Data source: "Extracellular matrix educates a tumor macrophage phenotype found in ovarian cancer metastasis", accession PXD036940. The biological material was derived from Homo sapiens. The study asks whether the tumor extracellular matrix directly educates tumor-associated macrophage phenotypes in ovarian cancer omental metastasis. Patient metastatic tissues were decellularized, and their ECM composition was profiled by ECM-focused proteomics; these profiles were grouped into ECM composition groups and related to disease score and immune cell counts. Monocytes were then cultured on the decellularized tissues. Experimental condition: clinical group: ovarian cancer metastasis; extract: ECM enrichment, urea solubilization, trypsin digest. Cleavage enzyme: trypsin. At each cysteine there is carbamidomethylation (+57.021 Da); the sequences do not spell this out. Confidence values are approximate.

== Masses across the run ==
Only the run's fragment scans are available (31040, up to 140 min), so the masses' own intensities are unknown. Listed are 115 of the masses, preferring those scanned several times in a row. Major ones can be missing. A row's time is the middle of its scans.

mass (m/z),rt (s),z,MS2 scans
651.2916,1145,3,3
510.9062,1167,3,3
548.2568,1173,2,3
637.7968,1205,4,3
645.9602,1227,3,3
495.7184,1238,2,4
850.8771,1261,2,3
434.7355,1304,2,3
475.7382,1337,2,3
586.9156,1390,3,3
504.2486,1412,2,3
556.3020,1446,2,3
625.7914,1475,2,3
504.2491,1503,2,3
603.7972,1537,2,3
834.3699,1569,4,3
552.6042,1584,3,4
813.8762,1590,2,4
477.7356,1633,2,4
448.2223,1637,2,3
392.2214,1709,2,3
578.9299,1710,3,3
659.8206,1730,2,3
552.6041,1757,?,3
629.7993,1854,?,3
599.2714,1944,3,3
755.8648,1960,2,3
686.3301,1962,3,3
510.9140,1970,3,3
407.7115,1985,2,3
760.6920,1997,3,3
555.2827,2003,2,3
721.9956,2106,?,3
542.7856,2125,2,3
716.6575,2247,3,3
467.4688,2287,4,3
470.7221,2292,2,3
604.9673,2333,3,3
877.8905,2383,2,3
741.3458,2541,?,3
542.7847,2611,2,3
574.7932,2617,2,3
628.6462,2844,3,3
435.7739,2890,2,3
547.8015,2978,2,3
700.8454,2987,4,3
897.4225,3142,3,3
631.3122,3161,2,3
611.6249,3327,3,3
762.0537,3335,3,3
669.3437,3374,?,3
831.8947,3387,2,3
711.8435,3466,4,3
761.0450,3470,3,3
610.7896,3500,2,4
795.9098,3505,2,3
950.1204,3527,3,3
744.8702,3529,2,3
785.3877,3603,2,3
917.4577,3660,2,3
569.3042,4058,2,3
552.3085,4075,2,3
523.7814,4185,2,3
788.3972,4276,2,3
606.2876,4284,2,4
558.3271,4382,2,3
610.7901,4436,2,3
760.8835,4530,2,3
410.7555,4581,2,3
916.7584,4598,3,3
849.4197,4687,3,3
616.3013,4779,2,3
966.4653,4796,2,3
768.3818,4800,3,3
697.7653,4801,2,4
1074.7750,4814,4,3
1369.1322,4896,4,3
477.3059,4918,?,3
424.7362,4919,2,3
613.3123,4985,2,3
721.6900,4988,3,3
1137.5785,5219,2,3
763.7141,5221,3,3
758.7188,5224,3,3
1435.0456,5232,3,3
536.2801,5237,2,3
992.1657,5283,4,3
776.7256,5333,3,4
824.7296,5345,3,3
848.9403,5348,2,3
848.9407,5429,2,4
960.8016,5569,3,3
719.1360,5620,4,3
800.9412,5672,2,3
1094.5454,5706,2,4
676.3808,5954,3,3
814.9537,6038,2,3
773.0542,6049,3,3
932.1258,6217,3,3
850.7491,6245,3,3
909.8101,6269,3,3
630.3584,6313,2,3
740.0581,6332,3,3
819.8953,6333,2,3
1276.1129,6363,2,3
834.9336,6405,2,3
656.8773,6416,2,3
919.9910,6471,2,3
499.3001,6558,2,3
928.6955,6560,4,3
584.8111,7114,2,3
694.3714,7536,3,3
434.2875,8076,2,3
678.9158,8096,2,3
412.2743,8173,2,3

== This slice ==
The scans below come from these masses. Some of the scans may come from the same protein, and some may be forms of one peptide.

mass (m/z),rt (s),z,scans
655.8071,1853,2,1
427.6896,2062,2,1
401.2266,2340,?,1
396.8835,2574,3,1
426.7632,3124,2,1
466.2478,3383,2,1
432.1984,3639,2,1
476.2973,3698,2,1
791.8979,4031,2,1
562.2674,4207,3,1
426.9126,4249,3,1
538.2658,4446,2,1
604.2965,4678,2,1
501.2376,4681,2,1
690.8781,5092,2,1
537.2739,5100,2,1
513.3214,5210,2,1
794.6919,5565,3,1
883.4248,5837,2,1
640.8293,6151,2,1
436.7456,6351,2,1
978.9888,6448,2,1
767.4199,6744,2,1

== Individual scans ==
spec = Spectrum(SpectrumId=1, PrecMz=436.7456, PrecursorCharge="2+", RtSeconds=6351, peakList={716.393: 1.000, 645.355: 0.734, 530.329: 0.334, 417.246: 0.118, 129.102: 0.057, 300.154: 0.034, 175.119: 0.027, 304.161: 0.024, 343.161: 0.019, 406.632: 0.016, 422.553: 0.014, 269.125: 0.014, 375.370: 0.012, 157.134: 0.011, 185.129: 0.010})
Interpretation: LNDLIQ(+0.98)R (99%)
Peak annotations: 175.119: y1 | 304.161: y2 | 343.161: b3 | 417.246: y3 | 530.329: y4 | 645.355: y5

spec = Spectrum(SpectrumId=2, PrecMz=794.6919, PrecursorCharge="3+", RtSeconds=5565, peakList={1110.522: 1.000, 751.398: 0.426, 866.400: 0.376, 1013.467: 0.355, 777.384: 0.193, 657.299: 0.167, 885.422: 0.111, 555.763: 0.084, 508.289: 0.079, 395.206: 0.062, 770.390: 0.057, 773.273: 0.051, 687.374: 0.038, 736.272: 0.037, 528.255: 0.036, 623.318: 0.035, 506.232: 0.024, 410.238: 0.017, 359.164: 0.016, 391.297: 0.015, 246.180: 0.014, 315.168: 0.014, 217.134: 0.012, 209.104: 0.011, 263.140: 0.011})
Interpretation: HATAFELDTDGNPFDQDIYGR (99%)
Peak annotations: 209.104: b2 | 395.206: y3 | 508.289: y4 | 528.255: b5 | 555.763: y9++ | 623.318: y5 | 657.299: b6 | 770.390: b7 | 866.400: y7 | 885.422: b8 | 1013.467: y8 | 1110.522: y9

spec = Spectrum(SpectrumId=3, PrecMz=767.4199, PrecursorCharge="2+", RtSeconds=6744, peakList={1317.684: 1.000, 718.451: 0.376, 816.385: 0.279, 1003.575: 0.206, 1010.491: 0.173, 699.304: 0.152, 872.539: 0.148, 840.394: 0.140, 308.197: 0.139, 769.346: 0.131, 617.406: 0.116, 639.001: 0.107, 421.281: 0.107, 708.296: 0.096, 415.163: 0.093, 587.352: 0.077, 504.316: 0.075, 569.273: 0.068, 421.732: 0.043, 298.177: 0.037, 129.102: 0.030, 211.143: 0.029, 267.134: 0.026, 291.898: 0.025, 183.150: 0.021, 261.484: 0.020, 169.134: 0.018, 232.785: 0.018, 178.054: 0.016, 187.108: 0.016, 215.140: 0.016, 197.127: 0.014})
Interpretation: LPPLPVTPGMEGAGVV (99%)
Peak annotations: 169.134: internal PV-CO | 183.150: a2 | 197.127: internal PV | 211.143: b2 | 298.177: internal PVT | 308.197: b3 | 415.163: internal PGME | 421.281: b4 | 504.316: internal PPLPV | 617.406: b6 | 718.451: b7 | 816.385: y9 | 872.539: b9 | 1003.575: b10 | 1317.684: b14

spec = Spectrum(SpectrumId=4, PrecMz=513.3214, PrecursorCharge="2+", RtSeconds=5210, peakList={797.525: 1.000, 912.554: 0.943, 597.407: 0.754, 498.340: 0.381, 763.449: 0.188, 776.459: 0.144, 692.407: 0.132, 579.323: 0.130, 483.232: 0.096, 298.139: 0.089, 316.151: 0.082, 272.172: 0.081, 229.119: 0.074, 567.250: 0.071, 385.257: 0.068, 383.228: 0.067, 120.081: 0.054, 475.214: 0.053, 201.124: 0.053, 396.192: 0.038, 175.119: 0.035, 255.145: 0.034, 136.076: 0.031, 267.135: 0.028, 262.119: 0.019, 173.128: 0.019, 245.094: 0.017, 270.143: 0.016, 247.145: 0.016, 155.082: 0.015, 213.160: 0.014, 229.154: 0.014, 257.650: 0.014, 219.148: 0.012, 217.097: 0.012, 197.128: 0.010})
Interpretation: IDSLVLLPR (99%)
Peak annotations: 175.119: y1 | 201.124: a2 | 213.160: internal LV | 229.119: b2 | 255.145: y2-NH3 | 272.172: y2 | 298.139: b3-H2O | 316.151: b3 | 385.257: y3 | 498.340: y4 | 597.407: y5 | 797.525: y7 | 912.554: y8

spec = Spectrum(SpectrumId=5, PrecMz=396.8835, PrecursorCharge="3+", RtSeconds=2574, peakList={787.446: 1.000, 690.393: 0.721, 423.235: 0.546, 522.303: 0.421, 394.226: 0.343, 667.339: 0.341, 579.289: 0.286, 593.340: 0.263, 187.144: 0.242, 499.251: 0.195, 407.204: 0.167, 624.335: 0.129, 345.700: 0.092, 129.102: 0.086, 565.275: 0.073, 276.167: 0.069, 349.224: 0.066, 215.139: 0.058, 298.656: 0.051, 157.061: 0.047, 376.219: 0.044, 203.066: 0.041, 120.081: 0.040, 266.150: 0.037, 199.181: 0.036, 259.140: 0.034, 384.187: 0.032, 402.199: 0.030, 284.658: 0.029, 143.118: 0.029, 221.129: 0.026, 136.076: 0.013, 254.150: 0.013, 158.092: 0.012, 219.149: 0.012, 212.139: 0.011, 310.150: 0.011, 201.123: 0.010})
Interpretation: SDAKPPAVFTR (99%)
Peak annotations: 120.081: imm. F | 158.092: y1-NH3 | 203.066: b2 | 259.140: y2-NH3 | 266.150: internal PPA | 276.167: y2 | 298.656: b6++ | 345.700: y6++ | 384.187: b4-H2O | 394.226: y7++ | 402.199: b4 | 423.235: y3 | 499.251: b5 | 522.303: y4 | 593.340: y5 | 667.339: b7 | 690.393: y6 | 787.446: y7

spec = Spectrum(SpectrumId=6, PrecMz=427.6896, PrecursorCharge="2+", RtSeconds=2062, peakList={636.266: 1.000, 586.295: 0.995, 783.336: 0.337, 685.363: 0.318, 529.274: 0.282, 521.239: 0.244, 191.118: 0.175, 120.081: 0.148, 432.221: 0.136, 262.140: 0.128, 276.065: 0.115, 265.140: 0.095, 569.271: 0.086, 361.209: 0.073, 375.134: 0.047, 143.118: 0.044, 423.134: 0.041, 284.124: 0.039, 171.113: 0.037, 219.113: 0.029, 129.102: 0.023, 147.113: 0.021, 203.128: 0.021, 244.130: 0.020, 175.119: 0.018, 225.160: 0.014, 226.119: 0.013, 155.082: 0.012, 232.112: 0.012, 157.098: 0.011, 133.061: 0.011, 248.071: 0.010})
Interpretation: AFDCVDK (99%)
Peak annotations: 120.081: imm. F | 129.102: y1-H2O | 147.113: y1 | 191.118: a2 | 219.113: b2 | 244.130: y2-H2O | 248.071: internal DC-CO | 262.140: y2 | 276.065: internal DC | 361.209: y3 | 375.134: internal DCV | 423.134: internal FDC | 521.239: y4 | 636.266: y5 | 783.336: y6

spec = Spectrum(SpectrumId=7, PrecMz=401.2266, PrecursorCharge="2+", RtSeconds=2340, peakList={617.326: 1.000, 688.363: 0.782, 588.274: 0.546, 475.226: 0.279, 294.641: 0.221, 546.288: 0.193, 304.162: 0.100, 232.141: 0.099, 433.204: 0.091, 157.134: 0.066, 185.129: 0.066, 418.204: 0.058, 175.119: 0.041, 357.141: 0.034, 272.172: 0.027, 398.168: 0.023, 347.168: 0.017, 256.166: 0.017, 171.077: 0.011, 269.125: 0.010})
Interpretation: LAALEER (99%)
Peak annotations: 157.134: a2 | 175.119: y1 | 185.129: b2 | 256.166: b3 | 304.162: y2 | 433.204: y3 | 546.288: y4 | 617.326: y5 | 688.363: y6

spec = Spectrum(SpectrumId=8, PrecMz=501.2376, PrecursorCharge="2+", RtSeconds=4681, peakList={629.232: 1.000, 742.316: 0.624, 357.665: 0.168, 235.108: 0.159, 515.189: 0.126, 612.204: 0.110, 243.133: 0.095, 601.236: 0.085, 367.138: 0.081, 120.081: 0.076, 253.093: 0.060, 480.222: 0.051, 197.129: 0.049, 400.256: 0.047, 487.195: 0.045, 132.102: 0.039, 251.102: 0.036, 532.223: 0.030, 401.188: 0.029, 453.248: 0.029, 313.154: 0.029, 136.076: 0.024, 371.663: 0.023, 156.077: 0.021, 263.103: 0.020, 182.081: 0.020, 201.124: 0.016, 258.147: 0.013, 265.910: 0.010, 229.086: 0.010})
Interpretation: DFDHNLQL (98%)
Peak annotations: 120.081: imm. F | 132.102: y1 | 235.108: a2 | 243.133: y2-NH3 | 253.093: internal DH | 263.103: b2 | 367.138: internal DHN | 371.663: b6++ | 480.222: internal DHNL | 487.195: a4 | 515.189: b4 | 601.236: a5 | 612.204: b5-NH3 | 629.232: b5 | 742.316: b6

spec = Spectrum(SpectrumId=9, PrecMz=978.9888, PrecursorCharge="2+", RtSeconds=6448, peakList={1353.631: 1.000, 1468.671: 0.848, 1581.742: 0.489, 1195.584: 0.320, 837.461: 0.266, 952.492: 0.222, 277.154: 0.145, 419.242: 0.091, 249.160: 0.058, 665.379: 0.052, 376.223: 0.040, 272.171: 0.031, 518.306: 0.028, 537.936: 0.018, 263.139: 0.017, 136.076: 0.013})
Interpretation: IYVLDGTQN(+0.98)DTAFVFPR (75%); IYVLDGTQ(+0.98)NDTAFVFPR (25%)
The fragments leave the site open.
Peak annotations under the best match: 136.076: imm. Y | 249.160: a2 | 263.139: internal YV | 272.171: y2 | 277.154: b2 | 376.223: b3 | 419.242: y3 | 518.306: y4 | 665.379: y5 | 837.461: y7 | 952.492: y8 | 1195.584: y10 | 1353.631: y12 | 1468.671: y13 | 1581.742: y14

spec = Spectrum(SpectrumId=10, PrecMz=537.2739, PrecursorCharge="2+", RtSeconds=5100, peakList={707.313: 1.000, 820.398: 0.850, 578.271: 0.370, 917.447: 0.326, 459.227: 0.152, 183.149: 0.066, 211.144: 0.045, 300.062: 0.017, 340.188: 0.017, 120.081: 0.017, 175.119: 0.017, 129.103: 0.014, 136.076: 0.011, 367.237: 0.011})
Interpretation: (+43.01)-LPLEGNTMR (90%)
Peak annotations: 129.103: a1 | 175.119: y1 | 183.149: internal PL-CO | 211.144: internal PL | 340.188: internal PLE | 367.237: b3 | 459.227: y8++ | 578.271: y5 | 707.313: y6 | 820.398: y7 | 917.447: y8

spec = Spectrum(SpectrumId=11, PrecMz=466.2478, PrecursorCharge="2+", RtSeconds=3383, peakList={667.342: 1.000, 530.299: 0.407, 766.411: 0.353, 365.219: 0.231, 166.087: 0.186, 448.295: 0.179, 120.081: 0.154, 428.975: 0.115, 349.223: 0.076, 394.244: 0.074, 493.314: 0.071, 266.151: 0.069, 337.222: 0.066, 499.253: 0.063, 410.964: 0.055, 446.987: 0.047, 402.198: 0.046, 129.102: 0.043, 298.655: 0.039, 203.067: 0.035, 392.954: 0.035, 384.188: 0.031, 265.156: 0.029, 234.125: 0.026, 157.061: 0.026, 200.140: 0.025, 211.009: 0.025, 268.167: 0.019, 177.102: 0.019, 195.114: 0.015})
Relative to scan 5, this peptide measures about 257.15 Da lighter. Shared peaks include that scan's b2, b4, b5, b6++ and b7. Shifted by that mass: scan 5's y3 to 166.087 (y1 here), y4 to 265.156 (y2 here), y7 to 530.299 (y5 here).
Interpretation: SDAKPPAVF (99%)
Peak annotations: 120.081: imm. F | 166.087: y1 | 195.114: internal PP | 200.140: internal AK | 203.067: b2 | 265.156: y2 | 266.151: internal PPA | 268.167: internal PAV | 298.655: b6++ | 365.219: y7++ | 384.188: b4-H2O | 394.244: internal AKPP | 402.198: b4 | 499.253: b5 | 530.299: y5 | 667.342: b7 | 766.411: b8

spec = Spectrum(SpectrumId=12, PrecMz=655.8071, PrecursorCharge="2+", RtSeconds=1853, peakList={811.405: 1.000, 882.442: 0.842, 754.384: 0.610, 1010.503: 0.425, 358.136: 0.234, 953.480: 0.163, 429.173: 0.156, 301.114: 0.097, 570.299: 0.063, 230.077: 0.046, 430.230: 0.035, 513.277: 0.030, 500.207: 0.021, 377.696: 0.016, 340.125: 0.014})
Interpretation: GDQGASGPAGPSGPR (90%)
Peak annotations: 301.114: b3 | 340.125: b4-H2O | 358.136: b4 | 429.173: b5 | 513.277: y5 | 570.299: y6 | 882.442: y10 | 953.480: y11 | 1010.503: y12

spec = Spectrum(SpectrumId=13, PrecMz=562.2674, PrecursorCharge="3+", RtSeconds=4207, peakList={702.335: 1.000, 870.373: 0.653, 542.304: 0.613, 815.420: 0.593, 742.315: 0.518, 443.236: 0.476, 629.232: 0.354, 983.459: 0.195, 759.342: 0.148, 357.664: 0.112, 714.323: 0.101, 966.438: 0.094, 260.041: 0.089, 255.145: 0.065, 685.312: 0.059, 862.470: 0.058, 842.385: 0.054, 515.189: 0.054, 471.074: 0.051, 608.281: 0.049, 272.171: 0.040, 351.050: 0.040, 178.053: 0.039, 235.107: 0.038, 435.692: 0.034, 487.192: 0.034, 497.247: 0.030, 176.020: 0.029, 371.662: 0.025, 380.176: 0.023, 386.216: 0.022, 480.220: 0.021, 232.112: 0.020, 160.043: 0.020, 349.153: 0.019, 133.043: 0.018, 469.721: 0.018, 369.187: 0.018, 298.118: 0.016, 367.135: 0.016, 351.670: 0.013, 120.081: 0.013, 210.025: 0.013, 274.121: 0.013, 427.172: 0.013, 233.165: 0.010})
Relative to scan 8, the neutral mass is about 683.32 Da heavier. Recurring here: scan 8's b4, b5, b6 and b6++. Shifted by that mass: scan 8's y1 to 815.420 (y7 here).
Interpretation: DFDHNLQLCVGNPR (99%)
Peak annotations: 120.081: imm. F | 133.043: imm. C(cam) | 235.107: a2 | 255.145: y2-NH3 | 272.171: y2 | 274.121: internal LC | 351.670: y6++ | 367.135: internal DHN | 369.187: y3-NH3 | 371.662: b6++ | 386.216: y3 | 435.692: b7++ | 443.236: y4 | 480.220: internal DHNL | 487.192: a4 | 515.189: b4 | 542.304: y5 | 629.232: b5 | 685.312: y6-NH3 | 702.335: y6 | 714.323: a6 | 742.315: b6 | 815.420: y7 | 842.385: a7 | 870.373: b7 | 966.438: b8-NH3 | 983.459: b8

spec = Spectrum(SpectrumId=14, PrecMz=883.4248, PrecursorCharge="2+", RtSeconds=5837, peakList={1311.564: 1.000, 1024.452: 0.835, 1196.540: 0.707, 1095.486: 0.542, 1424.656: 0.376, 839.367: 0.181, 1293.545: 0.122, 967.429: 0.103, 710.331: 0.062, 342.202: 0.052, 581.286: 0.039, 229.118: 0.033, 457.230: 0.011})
Interpretation: LDILDTAGQEEFGAMR (99%)
Peak annotations: 229.118: b2 | 342.202: b3 | 457.230: internal DILD | 581.286: y5 | 710.331: y6 | 839.367: y7 | 967.429: y8 | 1024.452: y9 | 1095.486: y10 | 1196.540: y11 | 1293.545: y12-H2O | 1311.564: y12 | 1424.656: y13

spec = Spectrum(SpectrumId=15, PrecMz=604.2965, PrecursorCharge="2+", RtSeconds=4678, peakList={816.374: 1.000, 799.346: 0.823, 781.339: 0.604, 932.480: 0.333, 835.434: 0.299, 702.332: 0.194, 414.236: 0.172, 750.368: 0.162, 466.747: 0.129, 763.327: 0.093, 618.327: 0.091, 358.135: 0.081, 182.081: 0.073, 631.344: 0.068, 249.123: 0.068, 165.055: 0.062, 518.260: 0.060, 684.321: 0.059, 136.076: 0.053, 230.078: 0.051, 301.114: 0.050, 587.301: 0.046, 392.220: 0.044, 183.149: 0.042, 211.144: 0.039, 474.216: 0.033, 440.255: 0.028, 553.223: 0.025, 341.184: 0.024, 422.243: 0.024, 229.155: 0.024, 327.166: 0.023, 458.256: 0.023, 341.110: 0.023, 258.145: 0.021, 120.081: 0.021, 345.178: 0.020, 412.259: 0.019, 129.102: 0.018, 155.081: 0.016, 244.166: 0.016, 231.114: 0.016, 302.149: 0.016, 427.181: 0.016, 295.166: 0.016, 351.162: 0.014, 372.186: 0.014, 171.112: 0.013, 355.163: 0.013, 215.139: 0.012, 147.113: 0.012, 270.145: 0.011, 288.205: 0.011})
Interpretation: IGSTVEDNPLY (99%)
Peak annotations: 136.076: imm. Y | 171.112: b2 | 182.081: y1 | 183.149: internal PL-CO | 211.144: internal PL | 230.078: internal DN | 258.145: b3 | 295.166: y2 | 341.184: b4-H2O | 345.178: internal GSTV | 392.220: y3 | 440.255: b5-H2O | 458.256: b5 | 587.301: b6 | 684.321: b7-H2O | 702.332: b7 | 799.346: b8-NH3 | 816.374: b8

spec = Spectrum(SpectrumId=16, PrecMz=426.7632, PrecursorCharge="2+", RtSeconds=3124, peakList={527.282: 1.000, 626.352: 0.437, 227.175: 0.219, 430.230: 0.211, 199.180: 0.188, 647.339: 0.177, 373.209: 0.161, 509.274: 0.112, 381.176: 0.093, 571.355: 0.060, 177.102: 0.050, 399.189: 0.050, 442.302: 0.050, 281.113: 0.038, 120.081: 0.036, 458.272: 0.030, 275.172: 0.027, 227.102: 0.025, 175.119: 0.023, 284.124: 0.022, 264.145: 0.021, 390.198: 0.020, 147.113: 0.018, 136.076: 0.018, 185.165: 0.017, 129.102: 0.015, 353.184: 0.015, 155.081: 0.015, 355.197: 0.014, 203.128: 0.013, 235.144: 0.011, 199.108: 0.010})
Interpretation: LLVPGPEK (99%)
Peak annotations: 129.102: y1-H2O | 147.113: y1 | 155.081: internal PG | 199.108: internal PE-CO | 199.180: a2 | 227.102: internal PE | 227.175: b2 | 264.145: y5++ | 284.124: internal GPE | 355.197: y3-H2O | 373.209: y3 | 381.176: internal PGPE | 430.230: y4 | 509.274: y5-H2O | 527.282: y5 | 626.352: y6

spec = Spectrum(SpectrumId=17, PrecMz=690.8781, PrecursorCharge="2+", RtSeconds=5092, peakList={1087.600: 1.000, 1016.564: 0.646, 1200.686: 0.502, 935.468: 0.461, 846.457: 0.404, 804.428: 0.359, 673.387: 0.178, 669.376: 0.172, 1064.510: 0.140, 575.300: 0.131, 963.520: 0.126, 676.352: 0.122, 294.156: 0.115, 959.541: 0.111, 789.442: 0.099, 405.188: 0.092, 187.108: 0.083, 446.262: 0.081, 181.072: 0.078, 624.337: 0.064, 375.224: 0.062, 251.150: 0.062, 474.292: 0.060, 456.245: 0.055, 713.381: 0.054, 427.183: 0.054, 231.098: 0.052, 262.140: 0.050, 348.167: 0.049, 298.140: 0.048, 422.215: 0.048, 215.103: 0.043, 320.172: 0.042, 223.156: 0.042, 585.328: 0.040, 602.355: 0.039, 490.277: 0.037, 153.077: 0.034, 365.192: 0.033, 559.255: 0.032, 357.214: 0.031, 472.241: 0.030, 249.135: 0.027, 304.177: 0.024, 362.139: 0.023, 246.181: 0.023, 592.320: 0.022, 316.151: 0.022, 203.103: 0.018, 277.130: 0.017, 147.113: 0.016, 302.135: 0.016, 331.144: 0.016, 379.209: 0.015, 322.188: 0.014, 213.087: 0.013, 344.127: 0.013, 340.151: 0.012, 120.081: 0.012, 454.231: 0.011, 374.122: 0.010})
Interpretation: (+43.01)-HLAGLGLTEAIDK (90%)
Peak annotations: 147.113: y1 | 153.077: a1 | 181.072: b1 | 203.103: internal TE-CO | 213.087: internal TE-H2O | 231.098: internal TE | 262.140: y2 | 294.156: b2 | 302.135: internal TEA | 357.214: y3-H2O | 365.192: b3 | 375.224: y3 | 422.215: b4 | 446.262: y4 | 575.300: y5 | 592.320: b6 | 676.352: y6 | 789.442: y7 | 846.457: y8 | 959.541: y9 | 1016.564: y10 | 1087.600: y11 | 1200.686: y12

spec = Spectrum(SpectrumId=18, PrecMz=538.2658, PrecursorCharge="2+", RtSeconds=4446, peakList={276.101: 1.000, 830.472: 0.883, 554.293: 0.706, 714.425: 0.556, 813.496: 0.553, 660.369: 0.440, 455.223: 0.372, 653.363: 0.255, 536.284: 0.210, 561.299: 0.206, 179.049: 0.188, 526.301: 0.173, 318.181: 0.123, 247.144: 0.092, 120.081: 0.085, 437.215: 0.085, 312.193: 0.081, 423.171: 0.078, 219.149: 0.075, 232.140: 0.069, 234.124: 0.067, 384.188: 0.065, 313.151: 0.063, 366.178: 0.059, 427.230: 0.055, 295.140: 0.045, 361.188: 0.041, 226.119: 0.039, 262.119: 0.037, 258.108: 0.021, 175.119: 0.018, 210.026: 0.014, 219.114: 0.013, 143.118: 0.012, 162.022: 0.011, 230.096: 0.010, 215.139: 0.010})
Interpretation: no reliable match

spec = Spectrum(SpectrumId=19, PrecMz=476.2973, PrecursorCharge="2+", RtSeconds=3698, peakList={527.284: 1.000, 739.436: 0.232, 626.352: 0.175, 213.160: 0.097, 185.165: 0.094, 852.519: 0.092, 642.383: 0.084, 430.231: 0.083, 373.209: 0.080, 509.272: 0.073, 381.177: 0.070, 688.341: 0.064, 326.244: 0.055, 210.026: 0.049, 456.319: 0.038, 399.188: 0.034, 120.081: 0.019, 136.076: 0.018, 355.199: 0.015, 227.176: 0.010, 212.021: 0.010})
Relative to scan 16, the neutral mass is about 99.07 Da heavier. The peaks in common include that scan's y3, y4, y5 and y6. Shifted by that mass: that scan's b2 to 326.244 (b3 here).
Interpretation: VLLVPGPEK (99%)
Peak annotations: 185.165: a2 | 213.160: b2 | 227.176: internal LL | 326.244: b3 | 355.199: y3-H2O | 373.209: y3 | 381.177: internal PGPE | 430.231: y4 | 509.272: y5-H2O | 527.284: y5 | 626.352: y6 | 739.436: y7 | 852.519: y8

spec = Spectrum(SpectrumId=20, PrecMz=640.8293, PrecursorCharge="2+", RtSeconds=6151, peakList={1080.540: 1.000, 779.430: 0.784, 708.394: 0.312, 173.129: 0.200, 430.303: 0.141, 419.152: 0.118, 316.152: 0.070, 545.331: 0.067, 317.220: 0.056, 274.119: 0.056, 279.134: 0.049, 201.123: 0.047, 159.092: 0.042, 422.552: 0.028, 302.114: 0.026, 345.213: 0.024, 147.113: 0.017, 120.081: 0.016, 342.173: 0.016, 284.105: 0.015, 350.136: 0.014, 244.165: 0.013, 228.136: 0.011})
Interpretation: SLDWAYDLGIK (99%)
Peak annotations: 147.113: y1 | 159.092: imm. W | 173.129: a2 | 201.123: b2 | 274.119: internal DW-CO | 302.114: internal DW | 316.152: b3 | 317.220: y3 | 350.136: internal AYD | 430.303: y4 | 545.331: y5 | 708.394: y6 | 779.430: y7 | 1080.540: y9

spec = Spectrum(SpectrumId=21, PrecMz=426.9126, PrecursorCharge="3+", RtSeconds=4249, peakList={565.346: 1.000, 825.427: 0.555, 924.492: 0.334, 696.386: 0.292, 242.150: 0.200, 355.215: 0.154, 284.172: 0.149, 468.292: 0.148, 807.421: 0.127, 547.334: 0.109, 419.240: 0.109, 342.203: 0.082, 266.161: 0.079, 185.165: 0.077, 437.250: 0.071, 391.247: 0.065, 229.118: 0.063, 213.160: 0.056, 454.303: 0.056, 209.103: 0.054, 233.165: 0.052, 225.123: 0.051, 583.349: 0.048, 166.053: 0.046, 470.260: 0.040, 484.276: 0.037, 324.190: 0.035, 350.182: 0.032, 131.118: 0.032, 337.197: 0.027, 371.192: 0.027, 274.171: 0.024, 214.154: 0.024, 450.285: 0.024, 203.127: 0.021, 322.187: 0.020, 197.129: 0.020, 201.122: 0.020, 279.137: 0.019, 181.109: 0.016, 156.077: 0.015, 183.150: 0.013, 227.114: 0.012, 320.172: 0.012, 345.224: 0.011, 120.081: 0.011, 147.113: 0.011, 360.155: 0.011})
Interpretation: LQIVEMPLAHK (99%)
Peak annotations: 147.113: y1 | 181.109: internal AH-CO | 185.165: internal IV-CO | 201.122: internal VE-CO | 209.103: internal AH | 213.160: internal IV | 214.154: a2 | 225.123: b2-NH3 | 229.118: internal VE | 242.150: b2 | 266.161: y2-H2O | 284.172: y2 | 322.187: internal LAH | 324.190: internal IVE-H2O | 337.197: y3-H2O | 342.203: internal IVE | 419.240: internal PLAH | 450.285: y4-H2O | 454.303: b4 | 468.292: y4 | 470.260: internal QIVE | 565.346: y5 | 583.349: b5 | 696.386: y6 | 807.421: y7-H2O | 825.427: y7 | 924.492: y8

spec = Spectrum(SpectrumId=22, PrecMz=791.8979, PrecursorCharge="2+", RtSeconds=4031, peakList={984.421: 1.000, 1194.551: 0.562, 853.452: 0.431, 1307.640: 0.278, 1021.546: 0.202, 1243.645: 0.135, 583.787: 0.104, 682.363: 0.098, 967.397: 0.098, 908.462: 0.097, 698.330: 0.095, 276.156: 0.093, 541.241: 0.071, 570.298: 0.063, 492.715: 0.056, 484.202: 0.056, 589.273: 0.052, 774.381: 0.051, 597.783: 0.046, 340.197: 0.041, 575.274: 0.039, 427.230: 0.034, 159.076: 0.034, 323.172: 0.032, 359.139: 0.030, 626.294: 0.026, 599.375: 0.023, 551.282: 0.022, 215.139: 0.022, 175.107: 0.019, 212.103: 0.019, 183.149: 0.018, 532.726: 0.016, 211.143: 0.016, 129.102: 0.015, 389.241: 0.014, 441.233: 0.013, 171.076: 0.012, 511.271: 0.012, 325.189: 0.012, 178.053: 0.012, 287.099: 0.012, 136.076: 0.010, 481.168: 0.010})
Interpretation: GDNPNKP(+15.99)MNPLITGV (50%); GDNPNKPM(+15.99)NPLITGV (50%)
The fragments leave the site open.
Peak annotations under the best match: 159.076: internal TG | 175.107: y2 | 183.149: internal PL-CO | 211.143: internal PL | 212.103: internal NP | 215.139: internal IT | 276.156: y3 | 287.099: b3 | 325.189: internal NPL | 340.197: internal PNK | 359.139: internal P(+15.99)MN | 389.241: y4 | 481.168: b5-NH3 | 484.202: b9-NH3++ | 492.715: b9++ | 532.726: b10-NH3++ | 541.241: b10++ | 589.273: b11-NH3++ | 597.783: b11++ | 599.375: y6 | 626.294: b6 | 682.363: internal P(+15.99)MNPLI | 698.330: internal PNKP(+15.99)MN | 967.397: b9-NH3 | 984.421: b9 | 1194.551: b11 | 1307.640: b12

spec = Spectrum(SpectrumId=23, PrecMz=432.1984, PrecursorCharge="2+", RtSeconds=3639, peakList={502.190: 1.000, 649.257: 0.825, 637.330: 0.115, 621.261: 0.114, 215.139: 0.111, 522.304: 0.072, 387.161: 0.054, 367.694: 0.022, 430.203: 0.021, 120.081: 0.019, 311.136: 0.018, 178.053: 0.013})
Interpretation: DRDDFPV (90%)
Peak annotations: 120.081: imm. F | 215.139: y2 | 387.161: b3 | 502.190: b4 | 621.261: a5 | 649.257: b5

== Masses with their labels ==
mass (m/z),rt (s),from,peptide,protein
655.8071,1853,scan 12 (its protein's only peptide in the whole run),GDQGASGPAGPSGPR,COL2A1 (rests on one peptide)
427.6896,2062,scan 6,AFDCVDK,NID1
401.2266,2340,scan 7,LAALEER,OLFML3
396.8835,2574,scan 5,SDAKPPAVFTR,CMA1
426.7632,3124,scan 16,LLVPGPEK,VAT1
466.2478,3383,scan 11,SDAKPPAVF,CMA1
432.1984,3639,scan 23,DRDDFPV,RRAS
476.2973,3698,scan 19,VLLVPGPEK,VAT1
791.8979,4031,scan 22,GDNPNKP(+15.99)MNPLITGV (site uncertain),SLC25A1
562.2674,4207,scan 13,DFDHNLQLCVGNPR,CMA1
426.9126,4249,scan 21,LQIVEMPLAHK,SERPINH1
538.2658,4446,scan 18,unlabelled,-
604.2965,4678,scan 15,IGSTVEDNPLY,CPA3
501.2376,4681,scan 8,DFDHNLQL,CMA1
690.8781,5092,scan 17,(+43.01)-HLAGLGLTEAIDK,SERPINH1
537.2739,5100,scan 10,(+43.01)-LPLEGNTMR,NID1
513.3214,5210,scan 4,IDSLVLLPR,LAMB2
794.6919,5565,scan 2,HATAFELDTDGNPFDQDIYGR,SERPINH1
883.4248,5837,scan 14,LDILDTAGQEEFGAMR,RRAS (or a close relative)
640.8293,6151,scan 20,SLDWAYDLGIK,CPA3
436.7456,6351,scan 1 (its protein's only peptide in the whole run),LNDLIQ(+0.98)R,COPA (or a close relative) (rests on one peptide)
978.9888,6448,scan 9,IYVLDGTQN(+0.98)DTAFVFPR (site uncertain),OLFML3
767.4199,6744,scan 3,LPPLPVTPGMEGAGVV,VAT1

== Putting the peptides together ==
- Scans 2, 17 and 21: 3 peptides of Serpin H1 (SERPINH1, P50454). These scans cover residues 253-263, 320-332 and 353-373 of its 418 residues.
- Scans 3, 16 and 19: 3 peptides of Synaptic vesicle membrane protein VAT-1 homolog (VAT1, Q99536). These scans cover residues 103-118 and 383-391 of its 393 residues.
- Scans 5, 8, 11 and 13: 4 peptides of Chymase (CMA1, P23946). These scans cover residues 180-193 and 222-232 of its 247 residues.
- Scans 6 and 10: 2 peptides of Nidogen-1 (NID1, P14543). These scans cover residues 957-965 and 984-990 of its 1247 residues.
- Scans 7 and 9: 2 peptides of Olfactomedin-like protein 3 (OLFML3, Q9NRN5). These scans cover residues 34-40 and 169-185 of its 406 residues.
- Scans 14 and 23: 2 peptides of Ras-related protein R-Ras (RRAS, P10301). These scans cover residues 79-94 and 131-137 of its 218 residues. 1 of the peptides could also come from a close relative.
- Scans 15 and 20: 2 peptides of Mast cell carboxypeptidase A (CPA3, P15088). These scans cover residues 145-155 and 362-372 of its 417 residues.